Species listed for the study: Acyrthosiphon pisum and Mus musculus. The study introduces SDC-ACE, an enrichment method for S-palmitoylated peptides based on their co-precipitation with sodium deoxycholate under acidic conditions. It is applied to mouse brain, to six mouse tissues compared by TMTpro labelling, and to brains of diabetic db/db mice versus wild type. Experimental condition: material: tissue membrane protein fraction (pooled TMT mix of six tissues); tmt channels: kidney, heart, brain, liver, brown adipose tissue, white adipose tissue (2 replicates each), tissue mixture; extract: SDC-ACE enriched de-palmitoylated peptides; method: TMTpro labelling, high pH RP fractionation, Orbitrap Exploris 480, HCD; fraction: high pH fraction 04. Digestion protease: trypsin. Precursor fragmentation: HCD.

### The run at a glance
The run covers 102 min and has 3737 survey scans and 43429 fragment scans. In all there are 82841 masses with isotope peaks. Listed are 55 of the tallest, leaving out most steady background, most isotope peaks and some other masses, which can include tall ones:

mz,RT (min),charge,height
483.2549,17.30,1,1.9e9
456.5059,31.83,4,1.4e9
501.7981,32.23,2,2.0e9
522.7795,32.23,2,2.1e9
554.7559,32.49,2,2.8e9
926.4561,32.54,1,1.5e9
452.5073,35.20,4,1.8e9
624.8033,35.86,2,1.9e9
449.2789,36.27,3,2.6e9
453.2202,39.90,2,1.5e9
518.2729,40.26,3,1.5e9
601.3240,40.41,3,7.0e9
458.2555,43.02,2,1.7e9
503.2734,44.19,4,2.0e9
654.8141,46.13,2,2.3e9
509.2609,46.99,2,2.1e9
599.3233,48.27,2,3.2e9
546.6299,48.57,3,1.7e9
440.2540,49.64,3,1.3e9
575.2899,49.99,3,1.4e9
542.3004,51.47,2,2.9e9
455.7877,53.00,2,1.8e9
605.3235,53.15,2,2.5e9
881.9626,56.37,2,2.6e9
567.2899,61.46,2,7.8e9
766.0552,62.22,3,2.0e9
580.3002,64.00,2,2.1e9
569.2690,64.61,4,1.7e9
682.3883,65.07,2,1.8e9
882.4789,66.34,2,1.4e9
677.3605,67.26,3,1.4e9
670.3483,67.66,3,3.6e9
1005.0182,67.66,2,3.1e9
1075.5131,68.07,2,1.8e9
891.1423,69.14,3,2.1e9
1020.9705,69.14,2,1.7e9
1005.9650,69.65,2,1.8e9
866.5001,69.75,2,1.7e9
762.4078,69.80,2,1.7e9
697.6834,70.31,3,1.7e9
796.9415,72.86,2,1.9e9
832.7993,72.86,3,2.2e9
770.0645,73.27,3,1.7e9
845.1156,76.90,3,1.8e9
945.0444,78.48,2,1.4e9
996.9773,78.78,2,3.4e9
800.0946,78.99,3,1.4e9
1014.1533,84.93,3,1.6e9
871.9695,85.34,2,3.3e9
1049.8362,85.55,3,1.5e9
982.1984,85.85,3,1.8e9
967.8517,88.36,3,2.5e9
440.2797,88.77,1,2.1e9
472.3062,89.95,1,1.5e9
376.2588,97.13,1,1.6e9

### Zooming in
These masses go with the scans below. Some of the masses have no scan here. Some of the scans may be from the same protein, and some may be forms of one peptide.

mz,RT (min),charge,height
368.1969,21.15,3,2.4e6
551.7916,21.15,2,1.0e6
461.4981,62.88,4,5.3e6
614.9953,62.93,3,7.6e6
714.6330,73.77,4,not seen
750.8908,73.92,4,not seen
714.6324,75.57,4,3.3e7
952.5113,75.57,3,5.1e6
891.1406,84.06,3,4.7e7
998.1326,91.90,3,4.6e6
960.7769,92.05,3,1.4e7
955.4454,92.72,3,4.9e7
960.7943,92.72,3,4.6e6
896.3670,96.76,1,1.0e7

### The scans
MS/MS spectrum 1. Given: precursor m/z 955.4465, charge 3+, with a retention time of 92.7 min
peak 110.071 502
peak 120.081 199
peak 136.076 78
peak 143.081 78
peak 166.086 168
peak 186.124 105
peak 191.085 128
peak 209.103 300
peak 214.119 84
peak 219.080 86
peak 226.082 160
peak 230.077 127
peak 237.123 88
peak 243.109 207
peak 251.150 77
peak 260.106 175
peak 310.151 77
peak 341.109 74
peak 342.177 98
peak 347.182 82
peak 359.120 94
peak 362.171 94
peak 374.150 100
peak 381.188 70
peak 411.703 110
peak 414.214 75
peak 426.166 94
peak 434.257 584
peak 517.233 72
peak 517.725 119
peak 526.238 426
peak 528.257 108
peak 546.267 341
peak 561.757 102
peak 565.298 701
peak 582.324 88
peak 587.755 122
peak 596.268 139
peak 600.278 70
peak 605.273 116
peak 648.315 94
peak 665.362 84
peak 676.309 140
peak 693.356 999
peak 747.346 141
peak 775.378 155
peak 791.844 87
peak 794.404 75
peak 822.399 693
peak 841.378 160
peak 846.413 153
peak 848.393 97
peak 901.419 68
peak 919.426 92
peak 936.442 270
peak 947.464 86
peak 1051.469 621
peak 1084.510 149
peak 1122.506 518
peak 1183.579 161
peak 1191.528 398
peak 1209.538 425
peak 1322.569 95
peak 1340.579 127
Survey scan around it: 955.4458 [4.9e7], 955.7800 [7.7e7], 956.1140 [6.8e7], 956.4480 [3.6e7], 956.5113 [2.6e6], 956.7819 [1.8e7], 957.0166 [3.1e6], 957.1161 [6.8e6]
Fragment assignments:
b(3)	693.356
b(2)	565.298
b(4)	822.399
b(6)	1051.469
b(1)	434.257
b(7)	1122.506
H immonium	110.071
b(8)	1209.538
b(8)-H2O	1191.528
y(5)	546.267
int HA	209.103
b(5)	936.442
int QN	243.109
F immonium	120.081
int MQ	260.106
y(1)	166.086
y(10)	1183.579
y(9)	1084.510
int SM-CO	191.085
int ND	230.077
b(9)	1340.579
y(5)-H2O	528.257
int NV-CO	186.124
int MQN	374.150
int QNV	342.177
b(9)-H2O	1322.569
int FDY	426.166
int VFD	362.171
int END	359.120
y(2)	237.123
int SM	219.080
a(3)	665.362
int NV	214.119
Y immonium	136.076
int HAT	310.151
int LH	251.150
int YLH	414.214
a(4)	794.404
int END-H2O	341.109
int HATA	381.188
Assignment: (+304.21)-EMQENDASMQNVVFDYLHATAF (confidence 0.99)
Source protein: Cytochrome b-c1 complex subunit 1, mitochondrial (Uqcrc1, Q9CZ13)

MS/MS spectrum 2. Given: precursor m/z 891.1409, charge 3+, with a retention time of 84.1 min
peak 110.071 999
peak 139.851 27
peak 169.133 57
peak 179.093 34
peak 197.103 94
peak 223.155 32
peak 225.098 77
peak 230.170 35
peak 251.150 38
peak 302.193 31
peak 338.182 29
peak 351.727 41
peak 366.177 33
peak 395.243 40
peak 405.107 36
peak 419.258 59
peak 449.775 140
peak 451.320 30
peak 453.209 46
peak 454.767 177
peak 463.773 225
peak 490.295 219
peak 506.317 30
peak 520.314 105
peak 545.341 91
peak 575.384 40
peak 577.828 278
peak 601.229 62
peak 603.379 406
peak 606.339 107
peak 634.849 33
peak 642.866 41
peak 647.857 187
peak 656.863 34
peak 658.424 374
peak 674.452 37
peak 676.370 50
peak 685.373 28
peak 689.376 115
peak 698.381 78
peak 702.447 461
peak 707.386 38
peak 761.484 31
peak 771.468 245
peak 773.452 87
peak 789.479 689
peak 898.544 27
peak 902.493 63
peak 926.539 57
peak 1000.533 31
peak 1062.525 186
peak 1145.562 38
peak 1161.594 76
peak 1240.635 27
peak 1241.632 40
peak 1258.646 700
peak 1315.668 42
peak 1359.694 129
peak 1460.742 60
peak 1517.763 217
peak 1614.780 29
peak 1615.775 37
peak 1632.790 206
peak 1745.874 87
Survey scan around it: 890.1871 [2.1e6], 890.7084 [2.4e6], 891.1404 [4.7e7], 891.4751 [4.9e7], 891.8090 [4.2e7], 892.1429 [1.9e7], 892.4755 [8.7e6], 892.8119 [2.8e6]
Fragment assignments:
H immonium	110.071
y(11)	1258.646
b(5)	789.479
b(4)	702.447
b(3)	603.379
y(6)	658.424
b(8)^2+	577.828
b(5)-H2O	771.468
b(6)^2+	463.773
b(2)	490.295
y(14)	1517.763
y(15)	1632.790
b(10)-H2O^2+	647.857
y(9)	1062.525
b(6)-H2O^2+	454.767
y(12)	1359.694
b(9)^2+	606.339
b(7)^2+	520.314
int SH-CO	197.103
y(5)	545.341
y(7)	773.452
y(16)	1745.874
b(11)-H2O^2+	698.381
int SH	225.098
y(10)	1161.594
y(8)	902.493
int PVC(+57.02)ED	601.229
y(13)	1460.742
b(1)	419.258
b(6)	926.539
int SHLD	453.209
a(3)	575.384
y(11)-H2O 13C	1241.632
b(11)^2+	707.386
int HL	251.150
a(4)	674.452
y(15)-NH3	1615.775
int C(+57.02)ED	405.107
b(10)^2+	656.863
int HLD	366.177
int HL-CO	223.155
a(5)	761.484
int SHL	338.182
y(15)-H2O	1614.780
a(6)	898.544
y(11)-H2O	1240.635
Assignment: (+304.21)-NALVSHLDGTTPVC(+57.02)EDIGRSLL (confidence 0.99)
Source protein: Cytochrome b-c1 complex subunit 1, mitochondrial (Uqcrc1, Q9CZ13)

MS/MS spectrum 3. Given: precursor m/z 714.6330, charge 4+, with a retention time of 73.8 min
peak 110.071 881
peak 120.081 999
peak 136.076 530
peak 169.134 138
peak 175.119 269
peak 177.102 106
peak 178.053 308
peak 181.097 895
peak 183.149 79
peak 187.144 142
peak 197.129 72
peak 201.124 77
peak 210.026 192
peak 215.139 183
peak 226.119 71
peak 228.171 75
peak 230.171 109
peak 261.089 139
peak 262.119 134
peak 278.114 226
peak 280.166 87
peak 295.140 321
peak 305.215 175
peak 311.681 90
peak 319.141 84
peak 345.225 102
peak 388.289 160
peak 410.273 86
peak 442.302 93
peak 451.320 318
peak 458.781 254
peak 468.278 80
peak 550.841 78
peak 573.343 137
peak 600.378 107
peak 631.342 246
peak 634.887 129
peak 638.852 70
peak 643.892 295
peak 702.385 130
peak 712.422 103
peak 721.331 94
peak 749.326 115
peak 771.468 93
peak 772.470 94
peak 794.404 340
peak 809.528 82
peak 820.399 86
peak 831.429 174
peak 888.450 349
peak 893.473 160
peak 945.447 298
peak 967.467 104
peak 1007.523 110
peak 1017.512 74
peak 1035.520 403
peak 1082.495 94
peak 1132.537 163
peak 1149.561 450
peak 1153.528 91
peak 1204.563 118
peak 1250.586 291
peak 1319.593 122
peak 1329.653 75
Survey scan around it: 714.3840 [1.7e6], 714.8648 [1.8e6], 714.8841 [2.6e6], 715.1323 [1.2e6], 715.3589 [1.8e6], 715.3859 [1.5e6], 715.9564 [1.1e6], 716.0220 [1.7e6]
Fragment assignments:
H immonium	110.071
y(8)	945.447
b(9)^2+	643.892
y(1)	175.119
b(5)^2+	458.781
intact tag	305.215
b(9)-H2O^2+	634.887
y(12)	1319.593
y(11)	1204.563
y(6)	749.326
b(8)^2+	600.378
b(10)^2+	712.422
y(3)	345.225
b(7)^2+	550.841
Assignment: (+304.21)-NILRN(+0.98)ALVSHLDGTTPVC(+57.02)EDIGR (confidence 0.60); (+304.21)-N(+0.98)ILRNALVSHLDGTTPVC(+57.02)EDIGR (confidence 0.35)
Same sequence; the site is what is uncertain.
Source protein: Cytochrome b-c1 complex subunit 1, mitochondrial (Uqcrc1, Q9CZ13)

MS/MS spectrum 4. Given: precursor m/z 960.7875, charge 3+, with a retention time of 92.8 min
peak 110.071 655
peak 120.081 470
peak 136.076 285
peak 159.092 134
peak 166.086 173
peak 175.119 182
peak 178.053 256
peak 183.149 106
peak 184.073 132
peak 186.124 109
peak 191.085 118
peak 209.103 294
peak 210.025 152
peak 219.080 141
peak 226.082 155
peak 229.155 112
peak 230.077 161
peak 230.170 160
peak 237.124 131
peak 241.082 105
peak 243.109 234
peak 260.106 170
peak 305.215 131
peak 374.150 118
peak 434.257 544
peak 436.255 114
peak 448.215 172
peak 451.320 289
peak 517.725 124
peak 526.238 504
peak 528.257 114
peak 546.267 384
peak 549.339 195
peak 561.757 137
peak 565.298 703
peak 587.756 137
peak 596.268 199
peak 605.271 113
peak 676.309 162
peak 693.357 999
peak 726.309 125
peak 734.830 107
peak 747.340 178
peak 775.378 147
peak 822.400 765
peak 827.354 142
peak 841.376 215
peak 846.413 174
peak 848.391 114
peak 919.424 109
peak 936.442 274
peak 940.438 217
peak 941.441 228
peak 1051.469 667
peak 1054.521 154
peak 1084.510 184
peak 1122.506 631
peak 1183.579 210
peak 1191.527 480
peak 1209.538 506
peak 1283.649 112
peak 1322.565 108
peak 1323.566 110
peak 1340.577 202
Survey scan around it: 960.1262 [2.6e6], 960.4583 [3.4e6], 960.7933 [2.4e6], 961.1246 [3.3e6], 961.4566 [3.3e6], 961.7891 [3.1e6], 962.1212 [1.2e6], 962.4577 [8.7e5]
Compared with scan 1, the neutral mass is about 16.02 Da heavier. The peaks in common include scan 1's b(6), b(7), b(8), y(1), y(2), y(5), y(9) and y(10).
Fragment assignments:
b(3)	693.357
b(4)	822.400
b(2)	565.298
b(6)	1051.469
H immonium	110.071
b(7)	1122.506
b(1)	434.257
b(8)	1209.538
b(8)-H2O	1191.527
F immonium	120.081
y(5)	546.267
int HA	209.103
Y immonium	136.076
b(5)	936.442
int QN	243.109
y(10)	1183.579
y(9)	1084.510
y(1)	166.086
int MQ	260.106
int ND	230.077
y(2)	237.124
intact tag	305.215
y(5)-H2O	528.257
b(5)-NH3	919.424
Assignment: (+304.21)-EMQENDASM(+15.99)QNVVFDYLHATAF (confidence 0.90)
Source protein: Cytochrome b-c1 complex subunit 1, mitochondrial (Uqcrc1, Q9CZ13)

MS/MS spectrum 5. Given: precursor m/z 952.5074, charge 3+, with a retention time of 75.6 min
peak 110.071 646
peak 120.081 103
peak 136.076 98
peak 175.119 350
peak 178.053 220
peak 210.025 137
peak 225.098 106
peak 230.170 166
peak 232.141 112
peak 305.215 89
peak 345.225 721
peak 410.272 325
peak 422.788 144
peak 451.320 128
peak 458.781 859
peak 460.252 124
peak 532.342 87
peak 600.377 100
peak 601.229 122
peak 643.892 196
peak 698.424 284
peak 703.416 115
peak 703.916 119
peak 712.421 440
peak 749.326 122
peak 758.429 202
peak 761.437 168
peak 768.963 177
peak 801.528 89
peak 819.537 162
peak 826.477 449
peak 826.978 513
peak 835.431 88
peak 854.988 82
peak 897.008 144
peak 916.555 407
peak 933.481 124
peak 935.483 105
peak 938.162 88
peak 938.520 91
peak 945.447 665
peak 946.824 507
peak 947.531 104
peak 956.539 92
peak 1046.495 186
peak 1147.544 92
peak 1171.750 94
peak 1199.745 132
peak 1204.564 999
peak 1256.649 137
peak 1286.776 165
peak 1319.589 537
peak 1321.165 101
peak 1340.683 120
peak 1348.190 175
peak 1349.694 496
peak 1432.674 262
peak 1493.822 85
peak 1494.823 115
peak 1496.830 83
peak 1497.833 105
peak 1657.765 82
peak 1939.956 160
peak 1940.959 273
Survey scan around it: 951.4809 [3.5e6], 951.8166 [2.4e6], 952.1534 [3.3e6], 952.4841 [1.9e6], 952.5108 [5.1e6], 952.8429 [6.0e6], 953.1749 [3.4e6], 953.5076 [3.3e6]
Fragment assignments:
y(11)	1204.564
b(5)^2+	458.781
y(3)	345.225
y(8)	945.447
H immonium	110.071
y(12)	1319.589
b(12)^2+ 13C	826.978
parent-NH3^3+	946.824
b(12)^2+	826.477
b(10)^2+	712.421
b(5)	916.555
y(1)	175.119
y(18) 13C	1940.959
y(13)	1432.674
b(9)^2+	643.892
y(9)	1046.495
b(11)^2+	768.963
b(9)	1286.776
y(18)	1939.956
b(8)	1199.745
y(4)	460.252
int PVC(+57.02)ED	601.229
y(6)	749.326
b(10)-H2O^2+ 13C	703.916
b(10)-H2O^2+	703.416
y(2)	232.141
int SH	225.098
b(15)-NH3^2+	947.531
b(8)^2+	600.377
a(8)	1171.750
y(10)	1147.544
intact tag	305.215
b(4)	801.528
b(2)	532.342
b(13)^2+	854.988
Assignment: (+304.21)-NILRN(+0.98)ALVSHLDGTTPVC(+57.02)EDIGR (confidence 0.99)
Source protein: Cytochrome b-c1 complex subunit 1, mitochondrial (Uqcrc1, Q9CZ13)

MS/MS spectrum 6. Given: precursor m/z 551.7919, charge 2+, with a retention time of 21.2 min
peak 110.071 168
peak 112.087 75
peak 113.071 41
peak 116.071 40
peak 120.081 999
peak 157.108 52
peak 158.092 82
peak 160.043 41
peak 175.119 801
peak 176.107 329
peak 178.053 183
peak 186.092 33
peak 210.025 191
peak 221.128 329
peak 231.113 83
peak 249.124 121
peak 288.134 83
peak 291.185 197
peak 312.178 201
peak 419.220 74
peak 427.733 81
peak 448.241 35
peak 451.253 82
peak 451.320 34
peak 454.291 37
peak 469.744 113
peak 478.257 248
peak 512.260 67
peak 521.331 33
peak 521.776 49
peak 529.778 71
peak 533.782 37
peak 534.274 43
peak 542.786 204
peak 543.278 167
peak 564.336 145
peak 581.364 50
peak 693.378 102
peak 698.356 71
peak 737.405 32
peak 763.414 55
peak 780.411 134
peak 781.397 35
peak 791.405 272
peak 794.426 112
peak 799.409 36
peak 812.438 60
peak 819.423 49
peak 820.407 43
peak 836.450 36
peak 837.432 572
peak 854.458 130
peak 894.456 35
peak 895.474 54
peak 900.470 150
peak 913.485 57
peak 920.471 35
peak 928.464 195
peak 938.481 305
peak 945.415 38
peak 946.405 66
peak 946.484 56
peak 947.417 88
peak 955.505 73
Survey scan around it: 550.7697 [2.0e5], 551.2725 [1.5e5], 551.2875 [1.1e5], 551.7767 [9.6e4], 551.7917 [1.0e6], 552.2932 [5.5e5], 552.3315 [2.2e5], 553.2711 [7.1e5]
Fragment assignments:
F immonium	120.081
y(1)	175.119
y(7)-NH3	837.432
a(2)	221.128
y(8)-NH3	938.481
b(7)	791.405
y(8)^2+	478.257
parent-H2O^2+	542.786
y(2)	312.178
y(4)^2+	291.185
b(8)	928.464
H immonium	110.071
parent-NH3^2+	543.278
a(8)	900.470
y(4)-NH3	564.336
y(6)-NH3	780.411
y(7)	854.458
b(2)	249.124
y(8)-NH3^2+	469.744
y(5)-NH3	693.378
b(3)-H2O	288.134
b(2)-H2O	231.113
y(3)-NH3	451.253
y(1)-NH3	158.092
y(7)^2+	427.733
R-NH3 immonium	112.087
y(7)-NH3^2+	419.220
y(8)	955.505
a(7)	763.414
y(1)-H2O	157.108
y(4)	581.364
y(7)-H2O	836.450
Assignment: FTGSEIRHR (confidence 0.98)
Source protein: Cytochrome b-c1 complex subunit 1, mitochondrial (Uqcrc1, Q9CZ13)

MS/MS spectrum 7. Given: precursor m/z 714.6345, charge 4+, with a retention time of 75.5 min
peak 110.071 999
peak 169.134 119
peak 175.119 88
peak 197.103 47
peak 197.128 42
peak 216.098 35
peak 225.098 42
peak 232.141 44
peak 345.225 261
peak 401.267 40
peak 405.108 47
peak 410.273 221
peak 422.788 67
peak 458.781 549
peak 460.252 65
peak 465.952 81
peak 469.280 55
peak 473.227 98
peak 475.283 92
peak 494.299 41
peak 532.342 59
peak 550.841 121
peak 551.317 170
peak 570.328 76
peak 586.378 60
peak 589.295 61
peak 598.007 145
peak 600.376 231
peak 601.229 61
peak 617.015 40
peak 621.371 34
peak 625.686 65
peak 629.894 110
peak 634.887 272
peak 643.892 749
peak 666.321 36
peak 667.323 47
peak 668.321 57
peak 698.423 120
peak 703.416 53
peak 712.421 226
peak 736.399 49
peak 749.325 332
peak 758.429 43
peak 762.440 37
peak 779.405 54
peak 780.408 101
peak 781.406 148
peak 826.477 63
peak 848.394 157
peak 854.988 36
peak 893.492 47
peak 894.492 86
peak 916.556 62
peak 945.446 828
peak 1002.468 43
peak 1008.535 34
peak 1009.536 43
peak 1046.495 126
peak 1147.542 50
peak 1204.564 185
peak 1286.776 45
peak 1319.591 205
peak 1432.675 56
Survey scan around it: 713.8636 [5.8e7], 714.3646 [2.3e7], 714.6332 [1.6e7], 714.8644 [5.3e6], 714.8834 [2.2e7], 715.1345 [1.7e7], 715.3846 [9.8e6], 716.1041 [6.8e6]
The same neutral mass as scan 5, in a different charge state and at about the same time. Shared peaks include scan 5's y(4), y(6), y(8), y(9), y(10), y(11), y(12) and y(13).
Fragment assignments:
H immonium	110.071
y(8)	945.446
b(9)^2+	643.892
b(5)^2+	458.781
y(6)	749.325
b(9)-H2O^2+	634.887
y(3)	345.225
b(8)^2+	600.376
b(10)^2+	712.421
y(12)	1319.591
y(11)	1204.564
b(12)^3+	551.317
y(7)	848.394
y(9)	1046.495
b(7)^2+	550.841
int PV-CO	169.134
y(8)^2+	473.227
b(10)^3+	475.283
y(1)	175.119
b(13)^3+	570.328
y(4)	460.252
b(12)^2+	826.477
b(5)	916.556
y(5)	589.295
int PVC(+57.02)ED	601.229
b(2)	532.342
y(13)	1432.675
b(10)-H2O^2+	703.416
y(10)	1147.542
int SH-CO	197.103
int C(+57.02)ED	405.108
b(9)	1286.776
y(2)	232.141
int SH	225.098
int PV	197.128
b(6)^2+	494.299
b(4)^2+	401.267
b(13)^2+	854.988
Assignment: (+304.21)-NILRN(+0.98)ALVSHLDGTTPVC(+57.02)EDIGR (confidence 0.99)
Source protein: Cytochrome b-c1 complex subunit 1, mitochondrial (Uqcrc1, Q9CZ13)

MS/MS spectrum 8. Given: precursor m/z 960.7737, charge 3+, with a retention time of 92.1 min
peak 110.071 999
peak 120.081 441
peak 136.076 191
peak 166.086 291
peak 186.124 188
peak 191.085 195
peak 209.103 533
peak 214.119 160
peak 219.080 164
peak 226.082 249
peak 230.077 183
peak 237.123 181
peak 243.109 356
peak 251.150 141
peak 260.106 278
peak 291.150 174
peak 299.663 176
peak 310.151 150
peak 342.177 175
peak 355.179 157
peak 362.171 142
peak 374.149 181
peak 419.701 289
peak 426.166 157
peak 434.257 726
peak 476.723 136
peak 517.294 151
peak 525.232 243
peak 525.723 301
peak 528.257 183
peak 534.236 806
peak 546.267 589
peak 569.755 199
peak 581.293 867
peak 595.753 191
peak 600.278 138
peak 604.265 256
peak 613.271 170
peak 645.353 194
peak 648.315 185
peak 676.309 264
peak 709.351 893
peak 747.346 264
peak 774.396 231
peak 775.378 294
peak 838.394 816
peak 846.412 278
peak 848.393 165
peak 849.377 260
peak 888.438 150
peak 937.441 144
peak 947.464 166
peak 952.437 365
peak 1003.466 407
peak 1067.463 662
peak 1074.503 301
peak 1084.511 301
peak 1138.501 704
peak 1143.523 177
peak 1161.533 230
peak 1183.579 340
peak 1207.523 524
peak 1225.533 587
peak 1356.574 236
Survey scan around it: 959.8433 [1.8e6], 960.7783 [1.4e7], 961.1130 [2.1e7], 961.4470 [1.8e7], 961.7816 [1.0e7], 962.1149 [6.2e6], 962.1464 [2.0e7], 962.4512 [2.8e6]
The same precursor as scan 4. A modification may sit on another residue here, which would move the fragments between the two sites. Recurring here: that scan's b(1), y(1), y(2), y(5), y(9) and y(10).
Fragment assignments:
H immonium	110.071
b(3)	709.351
b(2)	581.293
b(4)	838.394
b(1)	434.257
b(7)	1138.501
b(6)	1067.463
y(5)	546.267
b(8)	1225.533
int HA	209.103
b(8)-H2O	1207.523
F immonium	120.081
b(6)-CH4SO	1003.466
b(5)	952.437
int QN	243.109
y(10)	1183.579
y(9)	1084.511
b(7)-CH4SO	1074.503
y(1)	166.086
int MQ	260.106
int VFDY	525.232
b(9)	1356.574
b(4)-CH4SO	774.396
b(8)-CH4SO	1161.533
int SM-CO	191.085
b(3)-CH4SO	645.353
Y immonium	136.076
int NV-CO	186.124
int ND	230.077
y(5)-H2O	528.257
y(2)	237.123
int MQN	374.149
int QNV	342.177
int SM	219.080
int NV	214.119
int FDY	426.166
b(2)-CH4SO	517.294
int HAT	310.151
b(5)-CH4SO	888.438
y(8)	937.441
int VFD	362.171
int LH	251.150
Assignment: (+304.21)-EM(+15.99)QENDASMQNVVFDYLHATAF (confidence 0.99)
Source protein: Cytochrome b-c1 complex subunit 1, mitochondrial (Uqcrc1, Q9CZ13)

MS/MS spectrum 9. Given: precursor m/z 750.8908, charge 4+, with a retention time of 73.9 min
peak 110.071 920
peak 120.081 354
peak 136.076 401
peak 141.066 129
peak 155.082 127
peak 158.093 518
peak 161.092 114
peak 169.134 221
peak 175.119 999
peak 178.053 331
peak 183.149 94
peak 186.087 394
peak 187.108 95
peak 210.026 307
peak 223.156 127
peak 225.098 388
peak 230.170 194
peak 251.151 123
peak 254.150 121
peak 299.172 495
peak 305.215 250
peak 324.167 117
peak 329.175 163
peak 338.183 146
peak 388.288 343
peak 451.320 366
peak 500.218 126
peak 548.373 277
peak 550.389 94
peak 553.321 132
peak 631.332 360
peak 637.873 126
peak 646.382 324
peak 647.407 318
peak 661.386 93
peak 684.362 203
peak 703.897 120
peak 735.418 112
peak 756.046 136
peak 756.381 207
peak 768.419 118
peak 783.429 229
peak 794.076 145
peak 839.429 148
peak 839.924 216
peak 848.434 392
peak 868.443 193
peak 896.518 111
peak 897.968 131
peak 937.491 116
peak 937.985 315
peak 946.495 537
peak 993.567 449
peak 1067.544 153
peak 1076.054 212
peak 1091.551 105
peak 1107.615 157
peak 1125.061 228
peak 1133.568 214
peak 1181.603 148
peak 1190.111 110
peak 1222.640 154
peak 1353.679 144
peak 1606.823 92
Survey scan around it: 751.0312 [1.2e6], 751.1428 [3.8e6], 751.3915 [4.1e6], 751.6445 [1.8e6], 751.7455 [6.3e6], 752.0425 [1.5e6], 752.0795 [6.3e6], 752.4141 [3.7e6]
Fragment assignments:
y(1)	175.119
H immonium	110.071
y(16)^2+	946.495
a(2)	158.093
b(3)	299.172
Y immonium	136.076
b(2)	186.087
y(14)^2+	848.434
int SH	225.098
y(16)^3+	631.332
y(11)^2+	646.382
y(16)-NH3^2+	937.985
y(20)-NH3^2+	1125.061
y(14)-NH3^2+	839.924
y(20)^2+	1133.568
y(19)^2+	1076.054
y(20)^3+ 13C	756.381
y(23)^3+	868.443
y(19)-NH3^2+	1067.544
y(22)^3+	839.429
y(21)-NH3^2+	1181.603
int SHL	338.183
y(20)^3+	756.046
y(15)^2+	897.968
int HL-CO	223.156
y(11)-NH3^2+	637.873
int HL	251.151
y(12)^2+	703.897
y(13)^2+	768.419
int VSH	324.167
y(16)-H2O^2+	937.491
b(7)	735.418
y(21)^2+	1190.111
b(11)-H2O	1091.551
int VS	187.108
Assignment: NALVSHLDGTTPVC(+57.02)EDIGRSLLTYGRR (confidence 0.99)
Source protein: Cytochrome b-c1 complex subunit 1, mitochondrial (Uqcrc1, Q9CZ13)

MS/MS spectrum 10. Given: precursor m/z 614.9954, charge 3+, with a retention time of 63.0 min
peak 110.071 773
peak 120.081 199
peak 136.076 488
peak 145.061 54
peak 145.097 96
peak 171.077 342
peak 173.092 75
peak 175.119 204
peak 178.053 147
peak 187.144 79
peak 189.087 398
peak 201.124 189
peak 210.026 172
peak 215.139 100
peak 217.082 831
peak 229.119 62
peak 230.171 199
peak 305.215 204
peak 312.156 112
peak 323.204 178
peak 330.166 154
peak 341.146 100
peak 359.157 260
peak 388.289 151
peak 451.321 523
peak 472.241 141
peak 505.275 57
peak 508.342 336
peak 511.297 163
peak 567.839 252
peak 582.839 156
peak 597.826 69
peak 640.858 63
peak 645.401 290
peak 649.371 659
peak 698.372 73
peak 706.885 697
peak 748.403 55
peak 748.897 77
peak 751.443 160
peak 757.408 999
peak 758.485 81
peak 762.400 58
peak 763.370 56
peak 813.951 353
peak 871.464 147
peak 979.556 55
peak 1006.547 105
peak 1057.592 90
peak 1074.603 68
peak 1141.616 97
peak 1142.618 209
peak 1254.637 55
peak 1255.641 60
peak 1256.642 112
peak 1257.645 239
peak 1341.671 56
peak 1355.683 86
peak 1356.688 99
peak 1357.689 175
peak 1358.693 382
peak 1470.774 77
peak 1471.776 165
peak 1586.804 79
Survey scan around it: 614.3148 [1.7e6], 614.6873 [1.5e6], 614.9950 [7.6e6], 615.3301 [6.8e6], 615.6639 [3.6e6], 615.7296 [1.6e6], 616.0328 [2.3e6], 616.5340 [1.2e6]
Fragment assignments:
y(9)^2+	757.408
b(2)	217.082
H immonium	110.071
y(8)^2+	706.885
y(7)^2+	649.371
y(1)	451.321
Y immonium	136.076
a(2)	189.087
y(10)^2+	813.951
y(6)^2+	567.839
intact tag	305.215
int DL-CO	201.124
y(5)^2+	511.297
y(3)	751.443
b(3)	330.166
y(11)^2+	871.464
b(3)-H2O	312.156
int LT	215.139
int LT-CO	187.144
y(9)-NH3^2+	748.897
y(8)-NH3^2+	698.372
y(7)-NH3^2+	640.858
int DL	229.119
y(9)^3+	505.275
y(9)-H2O^2+	748.403
Assignment: TDLTDYLNRHYK(+304.21) (confidence 0.99)
Source protein: Cytochrome b-c1 complex subunit 1, mitochondrial (Uqcrc1, Q9CZ13)

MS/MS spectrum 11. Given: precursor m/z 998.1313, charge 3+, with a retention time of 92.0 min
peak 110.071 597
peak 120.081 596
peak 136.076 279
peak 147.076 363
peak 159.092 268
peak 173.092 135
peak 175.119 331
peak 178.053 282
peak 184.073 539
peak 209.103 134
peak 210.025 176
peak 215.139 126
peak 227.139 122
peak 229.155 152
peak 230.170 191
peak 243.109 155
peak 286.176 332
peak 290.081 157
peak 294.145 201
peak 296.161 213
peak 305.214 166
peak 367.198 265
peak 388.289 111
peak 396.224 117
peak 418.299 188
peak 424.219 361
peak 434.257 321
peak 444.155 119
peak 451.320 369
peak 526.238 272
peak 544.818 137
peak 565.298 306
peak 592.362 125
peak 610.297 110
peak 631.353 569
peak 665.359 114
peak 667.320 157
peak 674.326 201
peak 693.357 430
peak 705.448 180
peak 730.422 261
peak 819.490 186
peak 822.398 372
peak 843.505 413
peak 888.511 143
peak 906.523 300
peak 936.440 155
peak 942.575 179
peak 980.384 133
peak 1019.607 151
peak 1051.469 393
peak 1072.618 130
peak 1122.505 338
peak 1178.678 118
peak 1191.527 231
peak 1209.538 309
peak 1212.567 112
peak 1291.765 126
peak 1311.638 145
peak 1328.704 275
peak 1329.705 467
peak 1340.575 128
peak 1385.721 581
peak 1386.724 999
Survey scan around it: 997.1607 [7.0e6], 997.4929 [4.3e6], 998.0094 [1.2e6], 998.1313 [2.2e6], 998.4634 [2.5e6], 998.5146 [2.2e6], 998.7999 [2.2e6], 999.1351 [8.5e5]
Compared with scan 1, this peptide measures about 128.05 Da heavier. Shared peaks include that scan's b(2), b(3), b(4), b(5), b(6), b(7), b(8) and b(9). Shifted by that mass: scan 1's y(1) to 294.145 (y(2) here), y(5) to 674.326 (y(6) here), y(9) to 1212.567 (y(10) here), y(10) to 1311.638 (y(11) here).
Fragment assignments:
H immonium	110.071
F immonium	120.081
b(3)	693.357
b(6)	1051.469
b(4)	822.398
y(1)	147.076
b(7)	1122.505
b(1)	434.257
b(8)	1209.538
b(2)	565.298
Y immonium	136.076
b(8)-H2O	1191.527
y(6)	674.326
y(2)	294.145
intact tag	305.214
b(5)	936.440
y(11)	1311.638
b(9)	1340.575
a(3)	665.359
y(10)	1212.567
Assignment: (+304.21)-EMQENDASMQNVVFDYLHATAFQ (confidence 0.99)
Source protein: Cytochrome b-c1 complex subunit 1, mitochondrial (Uqcrc1, Q9CZ13)

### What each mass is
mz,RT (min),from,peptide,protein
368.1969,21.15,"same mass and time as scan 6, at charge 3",FTGSEIRHR,Uqcrc1
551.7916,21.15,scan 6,FTGSEIRHR,Uqcrc1
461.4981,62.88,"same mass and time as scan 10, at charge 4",TDLTDYLNRHYK(+304.21),Uqcrc1
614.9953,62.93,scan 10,TDLTDYLNRHYK(+304.21),Uqcrc1
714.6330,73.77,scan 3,(+304.21)-NILRN(+0.98)ALVSHLDGTTPVC(+57.02)EDIGR (site uncertain),Uqcrc1
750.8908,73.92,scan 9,NALVSHLDGTTPVC(+57.02)EDIGRSLLTYGRR,Uqcrc1
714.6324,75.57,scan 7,(+304.21)-NILRN(+0.98)ALVSHLDGTTPVC(+57.02)EDIGR,Uqcrc1
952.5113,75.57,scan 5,(+304.21)-NILRN(+0.98)ALVSHLDGTTPVC(+57.02)EDIGR,Uqcrc1
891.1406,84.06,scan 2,(+304.21)-NALVSHLDGTTPVC(+57.02)EDIGRSLL,Uqcrc1
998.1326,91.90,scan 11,(+304.21)-EMQENDASMQNVVFDYLHATAFQ,Uqcrc1
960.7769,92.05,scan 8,(+304.21)-EM(+15.99)QENDASMQNVVFDYLHATAF,Uqcrc1
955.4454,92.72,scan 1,(+304.21)-EMQENDASMQNVVFDYLHATAF,Uqcrc1
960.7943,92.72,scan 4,(+304.21)-EMQENDASM(+15.99)QNVVFDYLHATAF,Uqcrc1
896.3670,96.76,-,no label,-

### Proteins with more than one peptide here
- Scans 1, 2, 3, 4, 5, 6, 7, 8, 9, 10 and 11: 7 peptides of Cytochrome b-c1 complex subunit 1, mitochondrial (Uqcrc1, Q9CZ13). These scans cover residues 171-193, 214-225, 270-278 and 393-423 of its 480 residues.